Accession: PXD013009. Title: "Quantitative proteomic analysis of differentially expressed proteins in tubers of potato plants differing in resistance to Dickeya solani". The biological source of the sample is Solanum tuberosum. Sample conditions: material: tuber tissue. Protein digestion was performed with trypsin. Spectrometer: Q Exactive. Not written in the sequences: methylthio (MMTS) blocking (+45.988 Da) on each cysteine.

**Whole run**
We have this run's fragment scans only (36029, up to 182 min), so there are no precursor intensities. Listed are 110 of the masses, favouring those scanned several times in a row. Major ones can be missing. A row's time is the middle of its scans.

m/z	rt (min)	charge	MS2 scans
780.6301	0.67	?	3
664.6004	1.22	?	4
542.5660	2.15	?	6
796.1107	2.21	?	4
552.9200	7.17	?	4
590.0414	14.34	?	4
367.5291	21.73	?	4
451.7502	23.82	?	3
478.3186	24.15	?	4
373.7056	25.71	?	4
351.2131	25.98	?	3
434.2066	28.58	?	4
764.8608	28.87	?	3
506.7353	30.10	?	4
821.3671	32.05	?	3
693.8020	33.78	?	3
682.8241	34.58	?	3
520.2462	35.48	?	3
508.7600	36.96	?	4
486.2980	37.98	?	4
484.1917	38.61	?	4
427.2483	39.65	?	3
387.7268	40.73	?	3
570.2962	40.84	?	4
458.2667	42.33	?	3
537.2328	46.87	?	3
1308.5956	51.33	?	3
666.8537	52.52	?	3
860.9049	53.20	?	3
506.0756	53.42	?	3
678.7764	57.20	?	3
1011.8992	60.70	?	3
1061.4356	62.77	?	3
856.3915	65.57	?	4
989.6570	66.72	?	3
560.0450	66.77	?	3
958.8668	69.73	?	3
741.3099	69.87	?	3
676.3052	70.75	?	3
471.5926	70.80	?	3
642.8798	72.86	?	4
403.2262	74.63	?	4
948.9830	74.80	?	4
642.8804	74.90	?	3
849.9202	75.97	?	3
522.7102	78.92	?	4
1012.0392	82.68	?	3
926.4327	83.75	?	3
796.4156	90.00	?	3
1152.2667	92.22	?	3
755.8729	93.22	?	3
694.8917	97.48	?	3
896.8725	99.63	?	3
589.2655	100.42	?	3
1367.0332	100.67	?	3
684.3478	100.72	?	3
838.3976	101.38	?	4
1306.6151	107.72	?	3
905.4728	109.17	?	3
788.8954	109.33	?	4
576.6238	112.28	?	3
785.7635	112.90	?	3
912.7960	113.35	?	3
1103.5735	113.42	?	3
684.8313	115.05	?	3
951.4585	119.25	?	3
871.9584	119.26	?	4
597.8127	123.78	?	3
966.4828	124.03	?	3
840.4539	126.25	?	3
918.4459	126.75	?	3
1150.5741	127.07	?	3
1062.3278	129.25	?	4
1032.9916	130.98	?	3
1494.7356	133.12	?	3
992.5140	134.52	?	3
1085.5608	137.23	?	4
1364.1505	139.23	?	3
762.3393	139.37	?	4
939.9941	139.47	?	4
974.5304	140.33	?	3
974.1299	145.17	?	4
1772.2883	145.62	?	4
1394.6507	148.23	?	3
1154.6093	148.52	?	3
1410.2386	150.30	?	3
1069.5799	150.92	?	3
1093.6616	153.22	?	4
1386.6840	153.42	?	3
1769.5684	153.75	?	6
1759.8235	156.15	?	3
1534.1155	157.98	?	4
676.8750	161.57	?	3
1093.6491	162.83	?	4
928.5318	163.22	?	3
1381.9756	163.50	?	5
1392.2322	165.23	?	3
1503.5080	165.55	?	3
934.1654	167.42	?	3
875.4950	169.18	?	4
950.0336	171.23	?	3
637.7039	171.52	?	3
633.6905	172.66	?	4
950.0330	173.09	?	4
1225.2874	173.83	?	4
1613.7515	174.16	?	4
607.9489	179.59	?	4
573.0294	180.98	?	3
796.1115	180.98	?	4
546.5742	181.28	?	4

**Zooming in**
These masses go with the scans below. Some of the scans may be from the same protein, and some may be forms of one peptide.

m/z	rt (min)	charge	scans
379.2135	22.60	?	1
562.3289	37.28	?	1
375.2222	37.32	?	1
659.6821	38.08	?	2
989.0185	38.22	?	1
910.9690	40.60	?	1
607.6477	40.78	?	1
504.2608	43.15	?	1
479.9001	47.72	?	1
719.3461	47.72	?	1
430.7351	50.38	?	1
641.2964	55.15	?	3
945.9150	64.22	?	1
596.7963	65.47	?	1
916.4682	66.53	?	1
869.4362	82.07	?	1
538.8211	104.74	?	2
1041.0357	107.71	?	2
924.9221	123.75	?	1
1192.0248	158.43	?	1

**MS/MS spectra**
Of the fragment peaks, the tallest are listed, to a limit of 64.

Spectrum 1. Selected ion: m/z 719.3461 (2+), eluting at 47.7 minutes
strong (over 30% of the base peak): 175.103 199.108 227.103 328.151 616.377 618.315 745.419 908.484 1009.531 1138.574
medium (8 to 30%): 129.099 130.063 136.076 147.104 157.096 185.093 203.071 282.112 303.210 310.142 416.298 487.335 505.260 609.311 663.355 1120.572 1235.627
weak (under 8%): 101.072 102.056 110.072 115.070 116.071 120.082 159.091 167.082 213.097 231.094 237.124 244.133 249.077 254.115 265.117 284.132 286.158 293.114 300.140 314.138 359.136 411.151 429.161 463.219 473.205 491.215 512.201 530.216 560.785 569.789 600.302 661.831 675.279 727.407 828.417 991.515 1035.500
Candidates, best first: {"DSPETYEEALKR": "almost certain"}
From: Patatin-13 (Q2MY38) (or a close relative)
Assigned peaks: immonium E 102.056, immonium Y 136.076, int(SP-CO) 157.096, int(SP-H2O) 167.082, int(SP) 185.093, int(PE-CO) 199.108, int(PE) 227.103, int(TY-CO) 237.124, int(TY) 265.117, int(YE) 293.114, y2 303.210, int(PET-H2O) 310.142, int(PET) 328.151, b4-H2O 411.151, y3 416.298, b4 429.161, y4 487.335, int(PETY) 491.215, b5-H2O 512.201, y9-H2O^2 560.785, y9^2 569.789, y10-H2O^2 609.311, y5 616.377, y10^2 618.315, y11^2 661.831, y6-H2O 727.407, y6 745.419, y7 908.484, y8-H2O 991.515, y8 1009.531, y9-H2O 1120.572, y9 1138.574, y10 1235.627

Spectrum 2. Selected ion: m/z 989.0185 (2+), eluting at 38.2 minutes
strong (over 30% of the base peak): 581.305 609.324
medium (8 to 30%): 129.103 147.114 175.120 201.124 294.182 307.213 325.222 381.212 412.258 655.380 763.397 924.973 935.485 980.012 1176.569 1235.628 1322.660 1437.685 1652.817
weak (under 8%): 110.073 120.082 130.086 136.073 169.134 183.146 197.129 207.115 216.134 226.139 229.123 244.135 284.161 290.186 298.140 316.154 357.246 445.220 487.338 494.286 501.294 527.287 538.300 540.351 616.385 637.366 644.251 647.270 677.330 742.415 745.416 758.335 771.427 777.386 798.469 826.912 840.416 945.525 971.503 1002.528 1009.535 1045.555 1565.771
Compared with scan 1, the neutral mass is about 539.34 Da heavier. Shared peaks include scan 1's y4, y5, y6, y8 and y10.
Candidates, best first: {"KPVSKDSPETYEEALKR": "almost certain"}
From: Patatin-13 (Q2MY38) (or a close relative)
Assigned peaks: y1 175.120, int(PVS) 284.161, b3-H2O 307.213, b3 325.222, b4 412.258, y4 487.338, int(PVSKD) 527.287, b5 540.351, y5 616.385, b6-H2O 637.366, b6 655.380, b7 742.415, y6 745.416, y14^2 826.912, y16^2 924.973, parent-H2O^2 980.012, y8 1009.535, y10 1235.628, y11 1322.660, y12 1437.685, y13 1565.771, y14 1652.817

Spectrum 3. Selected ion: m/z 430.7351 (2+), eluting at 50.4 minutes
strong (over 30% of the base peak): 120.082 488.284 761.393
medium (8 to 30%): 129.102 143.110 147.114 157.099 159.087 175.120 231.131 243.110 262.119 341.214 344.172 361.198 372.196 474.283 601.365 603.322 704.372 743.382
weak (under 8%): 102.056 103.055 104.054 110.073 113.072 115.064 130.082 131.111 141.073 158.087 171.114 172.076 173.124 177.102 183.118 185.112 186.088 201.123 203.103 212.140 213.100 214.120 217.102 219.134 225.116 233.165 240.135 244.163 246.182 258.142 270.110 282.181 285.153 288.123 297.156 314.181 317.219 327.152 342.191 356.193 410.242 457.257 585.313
Candidates, best first: {"VGTEIWR": "almost certain"}
From: HP domain-containing protein (KY290_023302, A0ABQ7V6X6)
Assigned peaks: immonium E 102.056, a2 129.102, b2 157.099, y1 175.120, b3-H2O 240.135, b3 258.142, y2-NH3 344.172, y2 361.198, y6-H2O^2 372.196, y3-NH3 457.257, y3 474.283, y4-H2O 585.313, y4 603.322, y5 704.372, y6-H2O 743.382, y6 761.393

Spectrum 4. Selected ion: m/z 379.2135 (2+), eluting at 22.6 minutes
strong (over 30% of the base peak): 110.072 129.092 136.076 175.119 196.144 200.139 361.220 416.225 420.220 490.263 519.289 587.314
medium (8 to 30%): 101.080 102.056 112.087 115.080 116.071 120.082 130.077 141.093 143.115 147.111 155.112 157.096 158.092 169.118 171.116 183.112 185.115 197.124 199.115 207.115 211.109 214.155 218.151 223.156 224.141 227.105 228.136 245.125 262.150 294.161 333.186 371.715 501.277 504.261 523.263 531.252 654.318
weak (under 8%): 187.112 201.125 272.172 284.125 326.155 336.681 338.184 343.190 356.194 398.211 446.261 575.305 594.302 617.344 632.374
Candidates, best first: {"VAPEVSR": "almost certain"}
From: HP domain-containing protein (KY290_023302, A0ABQ7V6X6)
Assigned peaks: immonium E 102.056, immonium R-NH3 112.087, y1-NH3 158.092, b2 171.116, y1 175.119, y2-NH3 245.125, y2 262.150, y5^2 294.161, y3 361.220, y4 490.263, y5 587.314

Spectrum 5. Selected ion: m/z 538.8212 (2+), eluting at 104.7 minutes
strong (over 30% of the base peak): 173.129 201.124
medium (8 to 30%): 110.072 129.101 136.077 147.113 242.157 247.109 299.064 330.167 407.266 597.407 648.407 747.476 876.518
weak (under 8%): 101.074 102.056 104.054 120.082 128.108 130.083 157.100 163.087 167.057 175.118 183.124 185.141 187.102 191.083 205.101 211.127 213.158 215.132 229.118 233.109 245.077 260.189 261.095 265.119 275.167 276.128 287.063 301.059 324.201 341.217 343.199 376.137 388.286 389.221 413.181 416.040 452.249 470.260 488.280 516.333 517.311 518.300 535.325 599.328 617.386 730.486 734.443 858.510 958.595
Candidates, best first: {"SLEVIQFLK": "almost certain"}
From: HP domain-containing protein (KY290_023302, A0ABQ7V6X6)
Assigned peaks: immonium E 102.056, immonium F 120.082, y1 147.113, a2 173.129, b2 201.124, int(VI) 213.158, int(EV) 229.118, b3 330.167, int(VIQ) 341.217, int(IQF) 389.221, y3 407.266, int(EVIQ) 470.260, y4-H2O 517.311, y4-NH3 518.300, y4 535.325, y5 648.407, y6 747.476, y7-H2O 858.510, y7 876.518

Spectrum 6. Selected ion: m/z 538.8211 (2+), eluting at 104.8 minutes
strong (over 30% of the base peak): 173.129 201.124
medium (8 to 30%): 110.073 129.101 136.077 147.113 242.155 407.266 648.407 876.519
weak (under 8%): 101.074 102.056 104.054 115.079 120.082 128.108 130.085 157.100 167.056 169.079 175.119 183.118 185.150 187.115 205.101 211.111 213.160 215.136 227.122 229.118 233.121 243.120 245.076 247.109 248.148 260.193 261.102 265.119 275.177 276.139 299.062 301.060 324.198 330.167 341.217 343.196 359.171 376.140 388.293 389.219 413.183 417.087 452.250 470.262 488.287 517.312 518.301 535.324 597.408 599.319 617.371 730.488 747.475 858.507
The same precursor as scan 5 and at about the same time. Shared peaks include scan 5's b2, b3, y1, y3, y4, y5, y6 and y7.
Candidates, best first: {"SLEVIQFLK": "almost certain"}
From: HP domain-containing protein (KY290_023302, A0ABQ7V6X6)
Assigned peaks: immonium E 102.056, immonium F 120.082, y1-H2O 129.101, y1-NH3 130.085, y1 147.113, a2 173.129, b2 201.124, int(VI) 213.160, int(EV) 229.118, y2 260.193, b3 330.167, int(VIQ) 341.217, int(IQF) 389.219, y3 407.266, int(EVIQ) 470.262, int(VIQF) 488.287, y4-H2O 517.312, y4-NH3 518.301, y4 535.324, y5 648.407, y6 747.475, y7-H2O 858.507, y7 876.519

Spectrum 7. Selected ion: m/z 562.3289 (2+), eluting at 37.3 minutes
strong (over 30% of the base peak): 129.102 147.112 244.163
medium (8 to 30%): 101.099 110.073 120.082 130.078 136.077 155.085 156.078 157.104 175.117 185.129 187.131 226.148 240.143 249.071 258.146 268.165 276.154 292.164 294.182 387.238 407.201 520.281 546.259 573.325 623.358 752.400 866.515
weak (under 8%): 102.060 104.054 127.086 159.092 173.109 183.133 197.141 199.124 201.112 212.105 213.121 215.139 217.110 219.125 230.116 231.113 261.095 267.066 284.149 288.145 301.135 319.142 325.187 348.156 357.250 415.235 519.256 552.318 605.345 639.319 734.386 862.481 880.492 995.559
Candidates, best first: {"KEAFYKLPK": "almost certain"}
From: HP domain-containing protein (KY290_023302, A0ABQ7V6X6)
Assigned peaks: immonium F 120.082, y1-H2O 129.102, immonium Y 136.077, y1 147.112, b4-NH3^2 230.116, y2 244.163, b2 258.146, int(EAF) 348.156, y3 357.250, int(FYKL) 552.318, b5 639.319, b7-H2O 862.481, y7 866.515, b7 880.492, y8 995.559

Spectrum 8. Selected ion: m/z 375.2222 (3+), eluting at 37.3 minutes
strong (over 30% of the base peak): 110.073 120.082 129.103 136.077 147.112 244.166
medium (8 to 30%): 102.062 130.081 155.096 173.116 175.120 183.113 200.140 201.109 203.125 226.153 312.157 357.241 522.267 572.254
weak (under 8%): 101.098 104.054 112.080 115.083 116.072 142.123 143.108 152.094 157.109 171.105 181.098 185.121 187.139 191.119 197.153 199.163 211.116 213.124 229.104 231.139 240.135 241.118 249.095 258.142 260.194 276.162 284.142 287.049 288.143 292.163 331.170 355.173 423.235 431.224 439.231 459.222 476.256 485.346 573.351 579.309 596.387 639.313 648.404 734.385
The same neutral mass as scan 7, in a different charge state and at about the same time. Recurring here: scan 7's b2, b5, y1 and y2.
Candidates, best first: {"KEAFYKLPK": "almost certain"}
From: HP domain-containing protein (KY290_023302, A0ABQ7V6X6)
Assigned peaks: immonium F 120.082, y1-H2O 129.103, immonium Y 136.077, y1 147.112, y2-H2O 226.153, b2-H2O 240.135, b2-NH3 241.118, y2 244.166, b2 258.142, b3-NH3 312.157, int(FYK) 439.231, b4-NH3 459.222, b4 476.256, y4 485.346, b5 639.313, y5 648.404

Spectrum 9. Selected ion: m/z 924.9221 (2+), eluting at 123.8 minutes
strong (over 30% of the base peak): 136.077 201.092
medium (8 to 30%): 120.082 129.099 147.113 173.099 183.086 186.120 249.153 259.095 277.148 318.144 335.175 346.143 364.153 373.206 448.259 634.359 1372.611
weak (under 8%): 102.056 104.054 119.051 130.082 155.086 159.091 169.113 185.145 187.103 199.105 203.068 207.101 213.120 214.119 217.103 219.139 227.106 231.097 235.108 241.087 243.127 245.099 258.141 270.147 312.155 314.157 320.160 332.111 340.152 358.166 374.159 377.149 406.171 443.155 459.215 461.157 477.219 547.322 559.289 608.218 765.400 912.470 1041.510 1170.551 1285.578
Candidates, best first: {"EAYLSDEEFMSVLGMK": "almost certain"}
From: HP domain-containing protein (KY290_023302, A0ABQ7V6X6)
Assigned peaks: a1 102.056, immonium M 104.054, immonium F 120.082, immonium Y 136.077, y1 147.113, int(SD) 203.068, int(AY) 235.108, y3-NH3 318.144, int(SDE) 332.111, y3 335.175, b3-H2O 346.143, b3 364.153, y4 448.259, y5 547.322, y6 634.359, y7 765.400, y8 912.470, y9 1041.510, y10 1170.551, y11 1285.578, y12 1372.611

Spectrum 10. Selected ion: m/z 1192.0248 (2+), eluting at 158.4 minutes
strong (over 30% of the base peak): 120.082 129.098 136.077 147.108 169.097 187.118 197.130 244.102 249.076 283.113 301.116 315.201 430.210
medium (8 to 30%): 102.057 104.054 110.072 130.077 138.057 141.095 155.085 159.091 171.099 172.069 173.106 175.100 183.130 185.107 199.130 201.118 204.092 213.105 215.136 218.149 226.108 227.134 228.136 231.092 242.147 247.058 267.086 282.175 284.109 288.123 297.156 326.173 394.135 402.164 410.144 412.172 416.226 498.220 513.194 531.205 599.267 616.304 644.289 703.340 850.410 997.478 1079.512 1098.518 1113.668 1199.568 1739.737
Candidates, best first: {"ITEGNEPCFFTTFFSWDPAK": "almost certain"}
From: HP domain-containing protein (KY290_023302, A0ABQ7V6X6)
Assigned peaks: immonium F 120.082, immonium W 159.091, b2-H2O 197.130, b2 215.136, y2 218.149, y3 315.201, b3-H2O 326.173, b5-NH3 498.220, y5 616.304, b6 644.289, y6 703.340, y7 850.410, y8 997.478, y9 1098.518, y10 1199.568, y14 1739.737

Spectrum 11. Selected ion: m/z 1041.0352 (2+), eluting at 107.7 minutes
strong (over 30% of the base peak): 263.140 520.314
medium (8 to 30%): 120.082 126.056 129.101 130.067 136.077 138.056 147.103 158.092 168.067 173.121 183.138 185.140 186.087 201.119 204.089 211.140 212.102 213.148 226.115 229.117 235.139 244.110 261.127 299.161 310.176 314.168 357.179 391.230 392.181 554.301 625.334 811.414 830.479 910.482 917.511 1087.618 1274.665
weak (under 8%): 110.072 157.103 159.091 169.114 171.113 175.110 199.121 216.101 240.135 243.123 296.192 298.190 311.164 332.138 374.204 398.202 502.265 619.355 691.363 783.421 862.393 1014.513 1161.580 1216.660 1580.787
Candidates, best first: {"YVEMAASLEGLSPNVPLYK": "highly likely"}
From: HP domain-containing protein (KY290_023302, A0ABQ7V6X6)
Assigned peaks: immonium Y 136.077, b2 263.140, y2 310.176, b3 392.181, int(SPNV) 398.202, y4 520.314, y7 830.479, y8 917.511, y10 1087.618, y11 1216.660

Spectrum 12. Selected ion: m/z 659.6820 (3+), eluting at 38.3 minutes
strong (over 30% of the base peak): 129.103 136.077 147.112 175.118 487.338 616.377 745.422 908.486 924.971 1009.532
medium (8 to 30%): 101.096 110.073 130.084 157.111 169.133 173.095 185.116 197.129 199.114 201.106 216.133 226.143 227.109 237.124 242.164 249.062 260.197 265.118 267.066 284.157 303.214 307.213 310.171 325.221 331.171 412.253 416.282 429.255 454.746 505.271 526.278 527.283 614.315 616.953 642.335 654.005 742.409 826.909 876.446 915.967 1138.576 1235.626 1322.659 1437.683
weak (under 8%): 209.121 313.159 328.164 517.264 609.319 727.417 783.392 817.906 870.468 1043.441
The same neutral mass as scan 2, at another charge and at about the same time. The peaks in common include that scan's y5, y6, y8, y10, y11, y12, y14^2 and y16^2.
Candidates, best first: {"KPVSKDSPETYEEALKR": "almost certain"}
From: Patatin-13 (Q2MY38) (or a close relative)
Assigned peaks: immonium Y 136.077, int(PV-CO) 169.133, y1 175.118, int(PV) 197.129, int(SK) 216.133, int(TY-CO) 237.124, int(TY) 265.118, y2 303.214, b3-H2O 307.213, b3 325.221, b4 412.253, y7^2 454.746, y4 487.338, y8^2 505.271, b10-H2O^2 526.278, int(PVSKD) 527.283, y10-H2O^2 609.319, int(PVSKDS) 614.315, y5 616.377, parent-NH3^3 654.005, y6-H2O 727.417, b7 742.409, y6 745.422, y13^2 783.392, y14-H2O^2 817.906, y14^2 826.909, y15^2 876.446, y7 908.486, y16-H2O^2 915.967, y16^2 924.971, y8 1009.532, y9 1138.576, y10 1235.626, y11 1322.659, y12 1437.683

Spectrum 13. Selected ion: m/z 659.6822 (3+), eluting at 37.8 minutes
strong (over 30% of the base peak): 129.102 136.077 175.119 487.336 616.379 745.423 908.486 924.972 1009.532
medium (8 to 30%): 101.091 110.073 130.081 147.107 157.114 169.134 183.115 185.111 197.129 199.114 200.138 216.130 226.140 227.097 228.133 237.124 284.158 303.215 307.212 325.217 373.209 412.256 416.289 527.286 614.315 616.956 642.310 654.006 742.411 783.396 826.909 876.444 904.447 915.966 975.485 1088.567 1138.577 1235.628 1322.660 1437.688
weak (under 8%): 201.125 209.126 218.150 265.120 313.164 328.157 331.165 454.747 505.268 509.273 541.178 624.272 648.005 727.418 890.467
The same precursor as scan 12. The peaks in common include that scan's y9, y10, y11, y12, y13^2, y14^2, y15^2 and y16^2.
Candidates, best first: {"KPVSKDSPETYEEALKR": "almost certain"}
From: Patatin-13 (Q2MY38) (or a close relative)
Assigned peaks: immonium Y 136.077, int(PV-CO) 169.134, y1 175.119, int(PV) 197.129, y3-NH3^2 200.138, b2-NH3 209.126, int(TY-CO) 237.124, int(TY) 265.120, int(PVS) 284.158, y2 303.215, b3-H2O 307.212, b4 412.256, y7^2 454.747, y4 487.336, y8^2 505.268, int(PVSKD) 527.286, int(PVSKDS) 614.315, y5 616.379, parent-NH3^3 654.006, b7 742.411, y6 745.423, y13^2 783.396, y14^2 826.909, y15^2 876.444, y7-H2O 890.467, y7 908.486, y16-H2O^2 915.966, y16^2 924.972, y8 1009.532, y9 1138.577, y10 1235.628, y11 1322.660, y12 1437.688

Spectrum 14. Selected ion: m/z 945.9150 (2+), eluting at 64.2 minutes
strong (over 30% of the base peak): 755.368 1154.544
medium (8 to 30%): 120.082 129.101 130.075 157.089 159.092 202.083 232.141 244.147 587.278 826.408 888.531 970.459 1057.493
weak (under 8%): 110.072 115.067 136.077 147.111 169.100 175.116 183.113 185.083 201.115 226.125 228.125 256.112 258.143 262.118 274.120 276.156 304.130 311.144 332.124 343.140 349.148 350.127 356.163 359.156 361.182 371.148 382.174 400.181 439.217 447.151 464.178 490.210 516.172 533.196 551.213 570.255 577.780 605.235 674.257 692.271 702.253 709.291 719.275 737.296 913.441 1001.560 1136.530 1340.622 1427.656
Candidates, best first: {"SNFDSWPSGSAPAPEEGR": "almost certain"}
From: HP domain-containing protein (KY290_023302, A0ABQ7V6X6)
Assigned peaks: immonium F 120.082, immonium W 159.092, y1 175.116, b2 202.083, y2 232.141, int(NF) 262.118, int(SW) 274.120, b3-NH3 332.124, b3 349.148, y3 361.182, int(PSGSA) 400.181, b4-NH3 447.151, b4 464.178, b5-H2O 533.196, b5 551.213, y5-NH3 570.255, y12^2 577.780, y5 587.278, a6 709.291, b6-H2O 719.275, b6 737.296, y7 755.368, y8 826.408, y9 913.441, y10 970.459, y11 1057.493, y12-H2O 1136.530, y12 1154.544, y13 1340.622, y14 1427.656

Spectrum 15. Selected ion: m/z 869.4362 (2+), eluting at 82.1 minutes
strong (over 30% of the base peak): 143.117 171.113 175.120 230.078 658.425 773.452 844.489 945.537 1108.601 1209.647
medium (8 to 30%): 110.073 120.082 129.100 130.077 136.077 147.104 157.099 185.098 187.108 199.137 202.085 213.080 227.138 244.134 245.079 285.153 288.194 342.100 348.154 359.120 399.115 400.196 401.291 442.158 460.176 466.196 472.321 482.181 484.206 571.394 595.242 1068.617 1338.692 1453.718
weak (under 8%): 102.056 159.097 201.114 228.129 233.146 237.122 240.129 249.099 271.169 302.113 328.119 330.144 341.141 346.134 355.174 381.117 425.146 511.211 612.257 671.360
Candidates, best first: {"GLNDETYTADSVALIR": "almost certain"}
From: HP domain-containing protein (KY290_023302, A0ABQ7V6X6)
Assigned peaks: immonium E 102.056, immonium Y 136.077, a2 143.117, b2 171.113, y1 175.120, int(SV) 187.108, int(ND-CO) 202.085, int(ND) 230.078, int(DE) 245.079, b3 285.153, int(NDE) 359.120, y3 401.291, y4 472.321, b5-H2O 511.211, y5 571.394, b6-H2O 612.257, y6 658.425, y7 773.452, y8 844.489, y9 945.537, y10 1108.601, y11 1209.647, y12 1338.692, y13 1453.718

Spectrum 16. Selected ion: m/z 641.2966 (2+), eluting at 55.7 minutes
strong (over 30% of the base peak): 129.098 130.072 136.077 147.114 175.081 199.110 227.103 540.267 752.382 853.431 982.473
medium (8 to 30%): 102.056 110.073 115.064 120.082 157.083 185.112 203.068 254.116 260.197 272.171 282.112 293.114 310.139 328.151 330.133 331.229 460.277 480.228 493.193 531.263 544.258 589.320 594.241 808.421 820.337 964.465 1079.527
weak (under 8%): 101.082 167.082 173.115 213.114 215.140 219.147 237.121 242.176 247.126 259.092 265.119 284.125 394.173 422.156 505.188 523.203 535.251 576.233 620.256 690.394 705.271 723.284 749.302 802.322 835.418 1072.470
Against scan 1, the neutral mass is about 156.10 Da lighter. Moved by the same mass: that scan's y2 to 147.114 (y1 here), y3 to 260.197 (y2 here), y5 to 460.277 (y4 here), y6 to 589.320 (y5 here), y7 to 752.382 (y6 here).
Candidates, best first: {"DSPETYEEALK": "almost certain"}
From: Patatin-13 (Q2MY38) (or a close relative)
Assigned peaks: immonium E 102.056, immonium Y 136.077, y1 147.114, int(PE-CO) 199.110, b2 203.068, int(PE) 227.103, int(EE) 259.092, y2 260.197, int(TY) 265.119, b3-H2O 282.112, int(YE) 293.114, int(PET-H2O) 310.139, int(PET) 328.151, int(YEE) 422.156, y4 460.277, int(YEEA) 493.193, int(ETYE) 523.203, y9-H2O^2 531.263, y9^2 540.267, y5 589.320, int(PETYE) 620.256, int(PETYEE) 749.302, y6 752.382, y7-H2O 835.418, y7 853.431, y8-H2O 964.465, y8 982.473, y9 1079.527

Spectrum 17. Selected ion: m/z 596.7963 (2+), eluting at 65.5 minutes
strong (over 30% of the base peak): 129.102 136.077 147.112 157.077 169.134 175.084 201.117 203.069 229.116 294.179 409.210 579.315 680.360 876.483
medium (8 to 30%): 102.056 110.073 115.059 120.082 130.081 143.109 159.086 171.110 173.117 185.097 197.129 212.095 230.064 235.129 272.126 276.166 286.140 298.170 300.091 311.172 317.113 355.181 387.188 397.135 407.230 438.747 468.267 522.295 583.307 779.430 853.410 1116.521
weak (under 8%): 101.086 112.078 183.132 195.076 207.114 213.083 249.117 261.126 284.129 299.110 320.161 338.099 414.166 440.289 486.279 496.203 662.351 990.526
Candidates, best first: {"SDNPVTGIDFK": "almost certain"}
From: HP domain-containing protein (KY290_023302, A0ABQ7V6X6)
Assigned peaks: immonium F 120.082, y1-H2O 129.102, y1 147.112, int(PV-CO) 169.134, int(PV) 197.129, b2 203.069, int(ID) 229.116, int(GID) 286.140, y2 294.179, int(NPV) 311.172, b3 317.113, int(TGID) 387.188, b4-NH3 397.135, y3 409.210, b4 414.166, y8^2 438.747, b5-NH3 496.203, y4 522.295, y5 579.315, int(PVTGID) 583.307, y6-H2O 662.351, y6 680.360, y7 779.430, y8 876.483, y9 990.526

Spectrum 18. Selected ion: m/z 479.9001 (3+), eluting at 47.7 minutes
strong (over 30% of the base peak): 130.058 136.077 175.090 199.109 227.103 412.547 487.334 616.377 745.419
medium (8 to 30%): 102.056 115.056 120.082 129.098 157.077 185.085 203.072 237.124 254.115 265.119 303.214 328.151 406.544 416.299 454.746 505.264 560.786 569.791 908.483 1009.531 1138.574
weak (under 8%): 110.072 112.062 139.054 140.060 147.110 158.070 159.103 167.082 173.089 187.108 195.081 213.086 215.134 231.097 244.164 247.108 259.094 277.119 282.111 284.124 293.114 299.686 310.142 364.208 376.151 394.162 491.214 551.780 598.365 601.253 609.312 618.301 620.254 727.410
Same neutral mass as scan 1, at another charge and at about the same time. Shared peaks include scan 1's y3, y4, y5, y6, y7, y8, y9 and y9^2.
Candidates, best first: {"DSPETYEEALKR": "almost certain"}
From: Patatin-13 (Q2MY38) (or a close relative)
Assigned peaks: immonium E 102.056, immonium Y 136.077, b3-H2O 282.111, y5-H2O^2 299.686, y2 303.214, int(PET-H2O) 310.142, int(PET) 328.151, y6-H2O^2 364.208, int(ETY-H2O) 376.151, int(ETY) 394.162, y10^3 412.547, y3 416.299, y7^2 454.746, y4 487.334, int(PETY) 491.214, y8^2 505.264, y9-H2O^2 560.786, y9^2 569.791, y5-H2O 598.365, y10-H2O^2 609.312, y5 616.377, int(PETYE) 620.254, y6-H2O 727.410, y6 745.419, y7 908.483, y8 1009.531, y9 1138.574

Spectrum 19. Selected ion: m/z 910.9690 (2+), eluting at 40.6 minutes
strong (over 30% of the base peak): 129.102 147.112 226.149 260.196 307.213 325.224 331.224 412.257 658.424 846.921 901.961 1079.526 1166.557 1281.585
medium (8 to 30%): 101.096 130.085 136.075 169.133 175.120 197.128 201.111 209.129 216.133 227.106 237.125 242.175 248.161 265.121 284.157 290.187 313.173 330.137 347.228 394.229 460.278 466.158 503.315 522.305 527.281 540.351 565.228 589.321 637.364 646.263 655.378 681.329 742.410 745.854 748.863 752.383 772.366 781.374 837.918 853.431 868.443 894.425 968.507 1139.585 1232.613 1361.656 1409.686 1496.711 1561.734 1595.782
Compared with scan 2, this peptide measures about 156.10 Da lighter. The peaks in common include that scan's b3, b4, b5, b6 and b7. Moved by the same mass: scan 2's y5 to 460.278 (y4 here), y6 to 589.321 (y5 here), y8 to 853.431 (y7 here), y10 to 1079.526 (y9 here), y11 to 1166.557 (y10 here).
Candidates, best first: {"KPVSKDSPETYEEALK": "almost certain"}
From: Patatin-13 (Q2MY38) (or a close relative)
Assigned peaks: y1-H2O 129.102, y1-NH3 130.085, immonium Y 136.075, y1 147.112, int(PV-CO) 169.133, int(PV) 197.128, b2-NH3 209.129, int(SK) 216.133, int(TY-CO) 237.125, y2 260.196, int(TY) 265.121, b3-H2O 307.213, b3 325.224, b4 412.257, y4 460.278, int(PVSKD) 527.281, b5 540.351, y5 589.321, b6-H2O 637.364, b6 655.378, b12^2 681.329, b7 742.410, b13^2 745.854, y13^2 748.863, y6 752.383, b14-H2O^2 772.366, b14^2 781.374, b15^2 837.918, y15^2 846.921, y7 853.431, parent-H2O^2 901.961, b9 968.507, y9 1079.526, y10 1166.557, b11 1232.613, y11 1281.585, b12 1361.656, y12 1409.686, y13 1496.711, b14 1561.734, y14 1595.782

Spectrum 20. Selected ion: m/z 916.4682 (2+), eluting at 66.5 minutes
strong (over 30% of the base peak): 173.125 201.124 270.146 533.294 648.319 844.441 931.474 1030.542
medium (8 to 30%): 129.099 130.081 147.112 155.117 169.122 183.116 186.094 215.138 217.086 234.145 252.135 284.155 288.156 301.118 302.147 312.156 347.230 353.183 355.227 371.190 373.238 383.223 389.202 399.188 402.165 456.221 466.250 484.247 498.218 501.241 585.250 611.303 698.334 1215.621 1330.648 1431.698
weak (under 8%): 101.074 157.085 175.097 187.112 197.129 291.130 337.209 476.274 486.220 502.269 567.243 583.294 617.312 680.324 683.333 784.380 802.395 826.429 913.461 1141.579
Candidates, best first: {"LSSITDGQVSPVDGELSK": "almost certain"}
From: HP domain-containing protein (KY290_023302, A0ABQ7V6X6)
Assigned peaks: y1 147.112, int(PV) 197.129, b2 201.124, int(IT) 215.138, y2 234.145, b3-H2O 270.146, b3 288.156, int(PVD) 312.156, y3 347.230, int(SSIT) 389.202, int(SPVD) 399.188, int(TDGQ) 402.165, y4 476.274, int(PVDGE) 498.218, y5 533.294, int(PVDGEL) 611.303, b6 617.312, y6 648.319, b8-H2O 784.380, b8 802.395, y8-H2O 826.429, y8 844.441, y9-H2O 913.461, y9 931.474, y10 1030.542, y11-NH3 1141.579, y12 1215.621, y13 1330.648, y14 1431.698

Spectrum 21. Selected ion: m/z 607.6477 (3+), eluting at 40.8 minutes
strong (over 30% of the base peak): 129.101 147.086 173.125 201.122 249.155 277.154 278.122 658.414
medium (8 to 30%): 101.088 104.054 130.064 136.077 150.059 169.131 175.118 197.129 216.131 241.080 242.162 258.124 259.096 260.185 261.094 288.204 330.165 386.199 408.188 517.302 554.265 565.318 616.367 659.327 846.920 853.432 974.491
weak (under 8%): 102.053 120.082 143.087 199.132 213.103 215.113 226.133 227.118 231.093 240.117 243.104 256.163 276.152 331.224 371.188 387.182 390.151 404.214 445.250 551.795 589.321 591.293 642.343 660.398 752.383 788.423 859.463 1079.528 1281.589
Same neutral mass as scan 19, in a different charge state and at about the same time. The peaks in common include that scan's y5, y6, y7, y9, y11 and y15^2.
Candidates, best first: {"KPVSKDSPETYEEALK": "highly likely"}
From: Patatin-13 (Q2MY38) (or a close relative)
Assigned peaks: y1-H2O 129.101, immonium Y 136.077, y5 589.321, y6 752.383, y15^2 846.920, y7 853.432, y9 1079.528, y11 1281.589

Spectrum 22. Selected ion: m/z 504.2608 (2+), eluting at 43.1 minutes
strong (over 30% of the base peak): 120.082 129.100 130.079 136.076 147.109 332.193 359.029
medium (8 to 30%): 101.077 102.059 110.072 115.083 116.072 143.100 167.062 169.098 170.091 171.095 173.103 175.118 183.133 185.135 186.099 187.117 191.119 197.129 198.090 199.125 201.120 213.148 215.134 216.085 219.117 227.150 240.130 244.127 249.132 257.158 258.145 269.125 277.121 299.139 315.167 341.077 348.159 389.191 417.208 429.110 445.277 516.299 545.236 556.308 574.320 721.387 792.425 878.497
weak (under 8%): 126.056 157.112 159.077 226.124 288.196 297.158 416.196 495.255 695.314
Candidates, best first: {"QSAFEIGQK": "almost certain"}
From: HP domain-containing protein (KY290_023302, A0ABQ7V6X6)
Assigned peaks: immonium F 120.082, b2-H2O 198.090, y2-NH3 258.145, b3-H2O 269.125, y3-NH3 315.167, y3 332.193, b4-H2O 416.196, y4 445.277, parent-H2O^2 495.255, b5-H2O 545.236, y5-H2O 556.308, y5 574.320, y6 721.387, y7 792.425

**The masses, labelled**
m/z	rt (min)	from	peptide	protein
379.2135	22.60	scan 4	VAPEVSR	HP domain-containing protein (A0ABQ7V6X6)
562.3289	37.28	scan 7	KEAFYKLPK	HP domain-containing protein (A0ABQ7V6X6)
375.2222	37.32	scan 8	KEAFYKLPK	HP domain-containing protein (A0ABQ7V6X6)
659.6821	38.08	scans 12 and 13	KPVSKDSPETYEEALKR	Patatin-13 (Q2MY38) (or a close relative)
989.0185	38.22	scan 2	KPVSKDSPETYEEALKR	Patatin-13 (Q2MY38) (or a close relative)
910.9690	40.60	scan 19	KPVSKDSPETYEEALK	Patatin-13 (Q2MY38) (or a close relative)
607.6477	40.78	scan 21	KPVSKDSPETYEEALK	Patatin-13 (Q2MY38) (or a close relative)
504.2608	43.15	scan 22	QSAFEIGQK	HP domain-containing protein (A0ABQ7V6X6)
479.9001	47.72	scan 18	DSPETYEEALKR	Patatin-13 (Q2MY38) (or a close relative)
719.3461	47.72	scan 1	DSPETYEEALKR	Patatin-13 (Q2MY38) (or a close relative)
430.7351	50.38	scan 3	VGTEIWR	HP domain-containing protein (A0ABQ7V6X6)
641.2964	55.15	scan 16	DSPETYEEALK	Patatin-13 (Q2MY38) (or a close relative)
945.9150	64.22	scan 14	SNFDSWPSGSAPAPEEGR	HP domain-containing protein (A0ABQ7V6X6)
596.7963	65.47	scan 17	SDNPVTGIDFK	HP domain-containing protein (A0ABQ7V6X6)
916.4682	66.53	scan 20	LSSITDGQVSPVDGELSK	HP domain-containing protein (A0ABQ7V6X6)
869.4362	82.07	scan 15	GLNDETYTADSVALIR	HP domain-containing protein (A0ABQ7V6X6)
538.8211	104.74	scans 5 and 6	SLEVIQFLK	HP domain-containing protein (A0ABQ7V6X6)
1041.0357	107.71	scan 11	YVEMAASLEGLSPNVPLYK	HP domain-containing protein (A0ABQ7V6X6)
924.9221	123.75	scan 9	EAYLSDEEFMSVLGMK	HP domain-containing protein (A0ABQ7V6X6)
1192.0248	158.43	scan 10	ITEGNEPCFFTTFFSWDPAK	HP domain-containing protein (A0ABQ7V6X6)

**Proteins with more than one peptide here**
- Scans 1, 2, 12, 13, 16, 18, 19 and 21: 4 peptides of Patatin-13 (Q2MY38). These scans cover residues 353-369 of its 387 residues. Each could also come from a close relative.
- Scans 3, 4, 5, 6, 7, 8, 9, 10, 11, 14, 15, 17, 20 and 22: 12 peptides of HP domain-containing protein (KY290_023302, A0ABQ7V6X6). These scans cover residues 19-25, 192-200, 256-273, 339-356, 508-523, 614-620, 675-722, 898-908 and 911-935 of its 948 residues.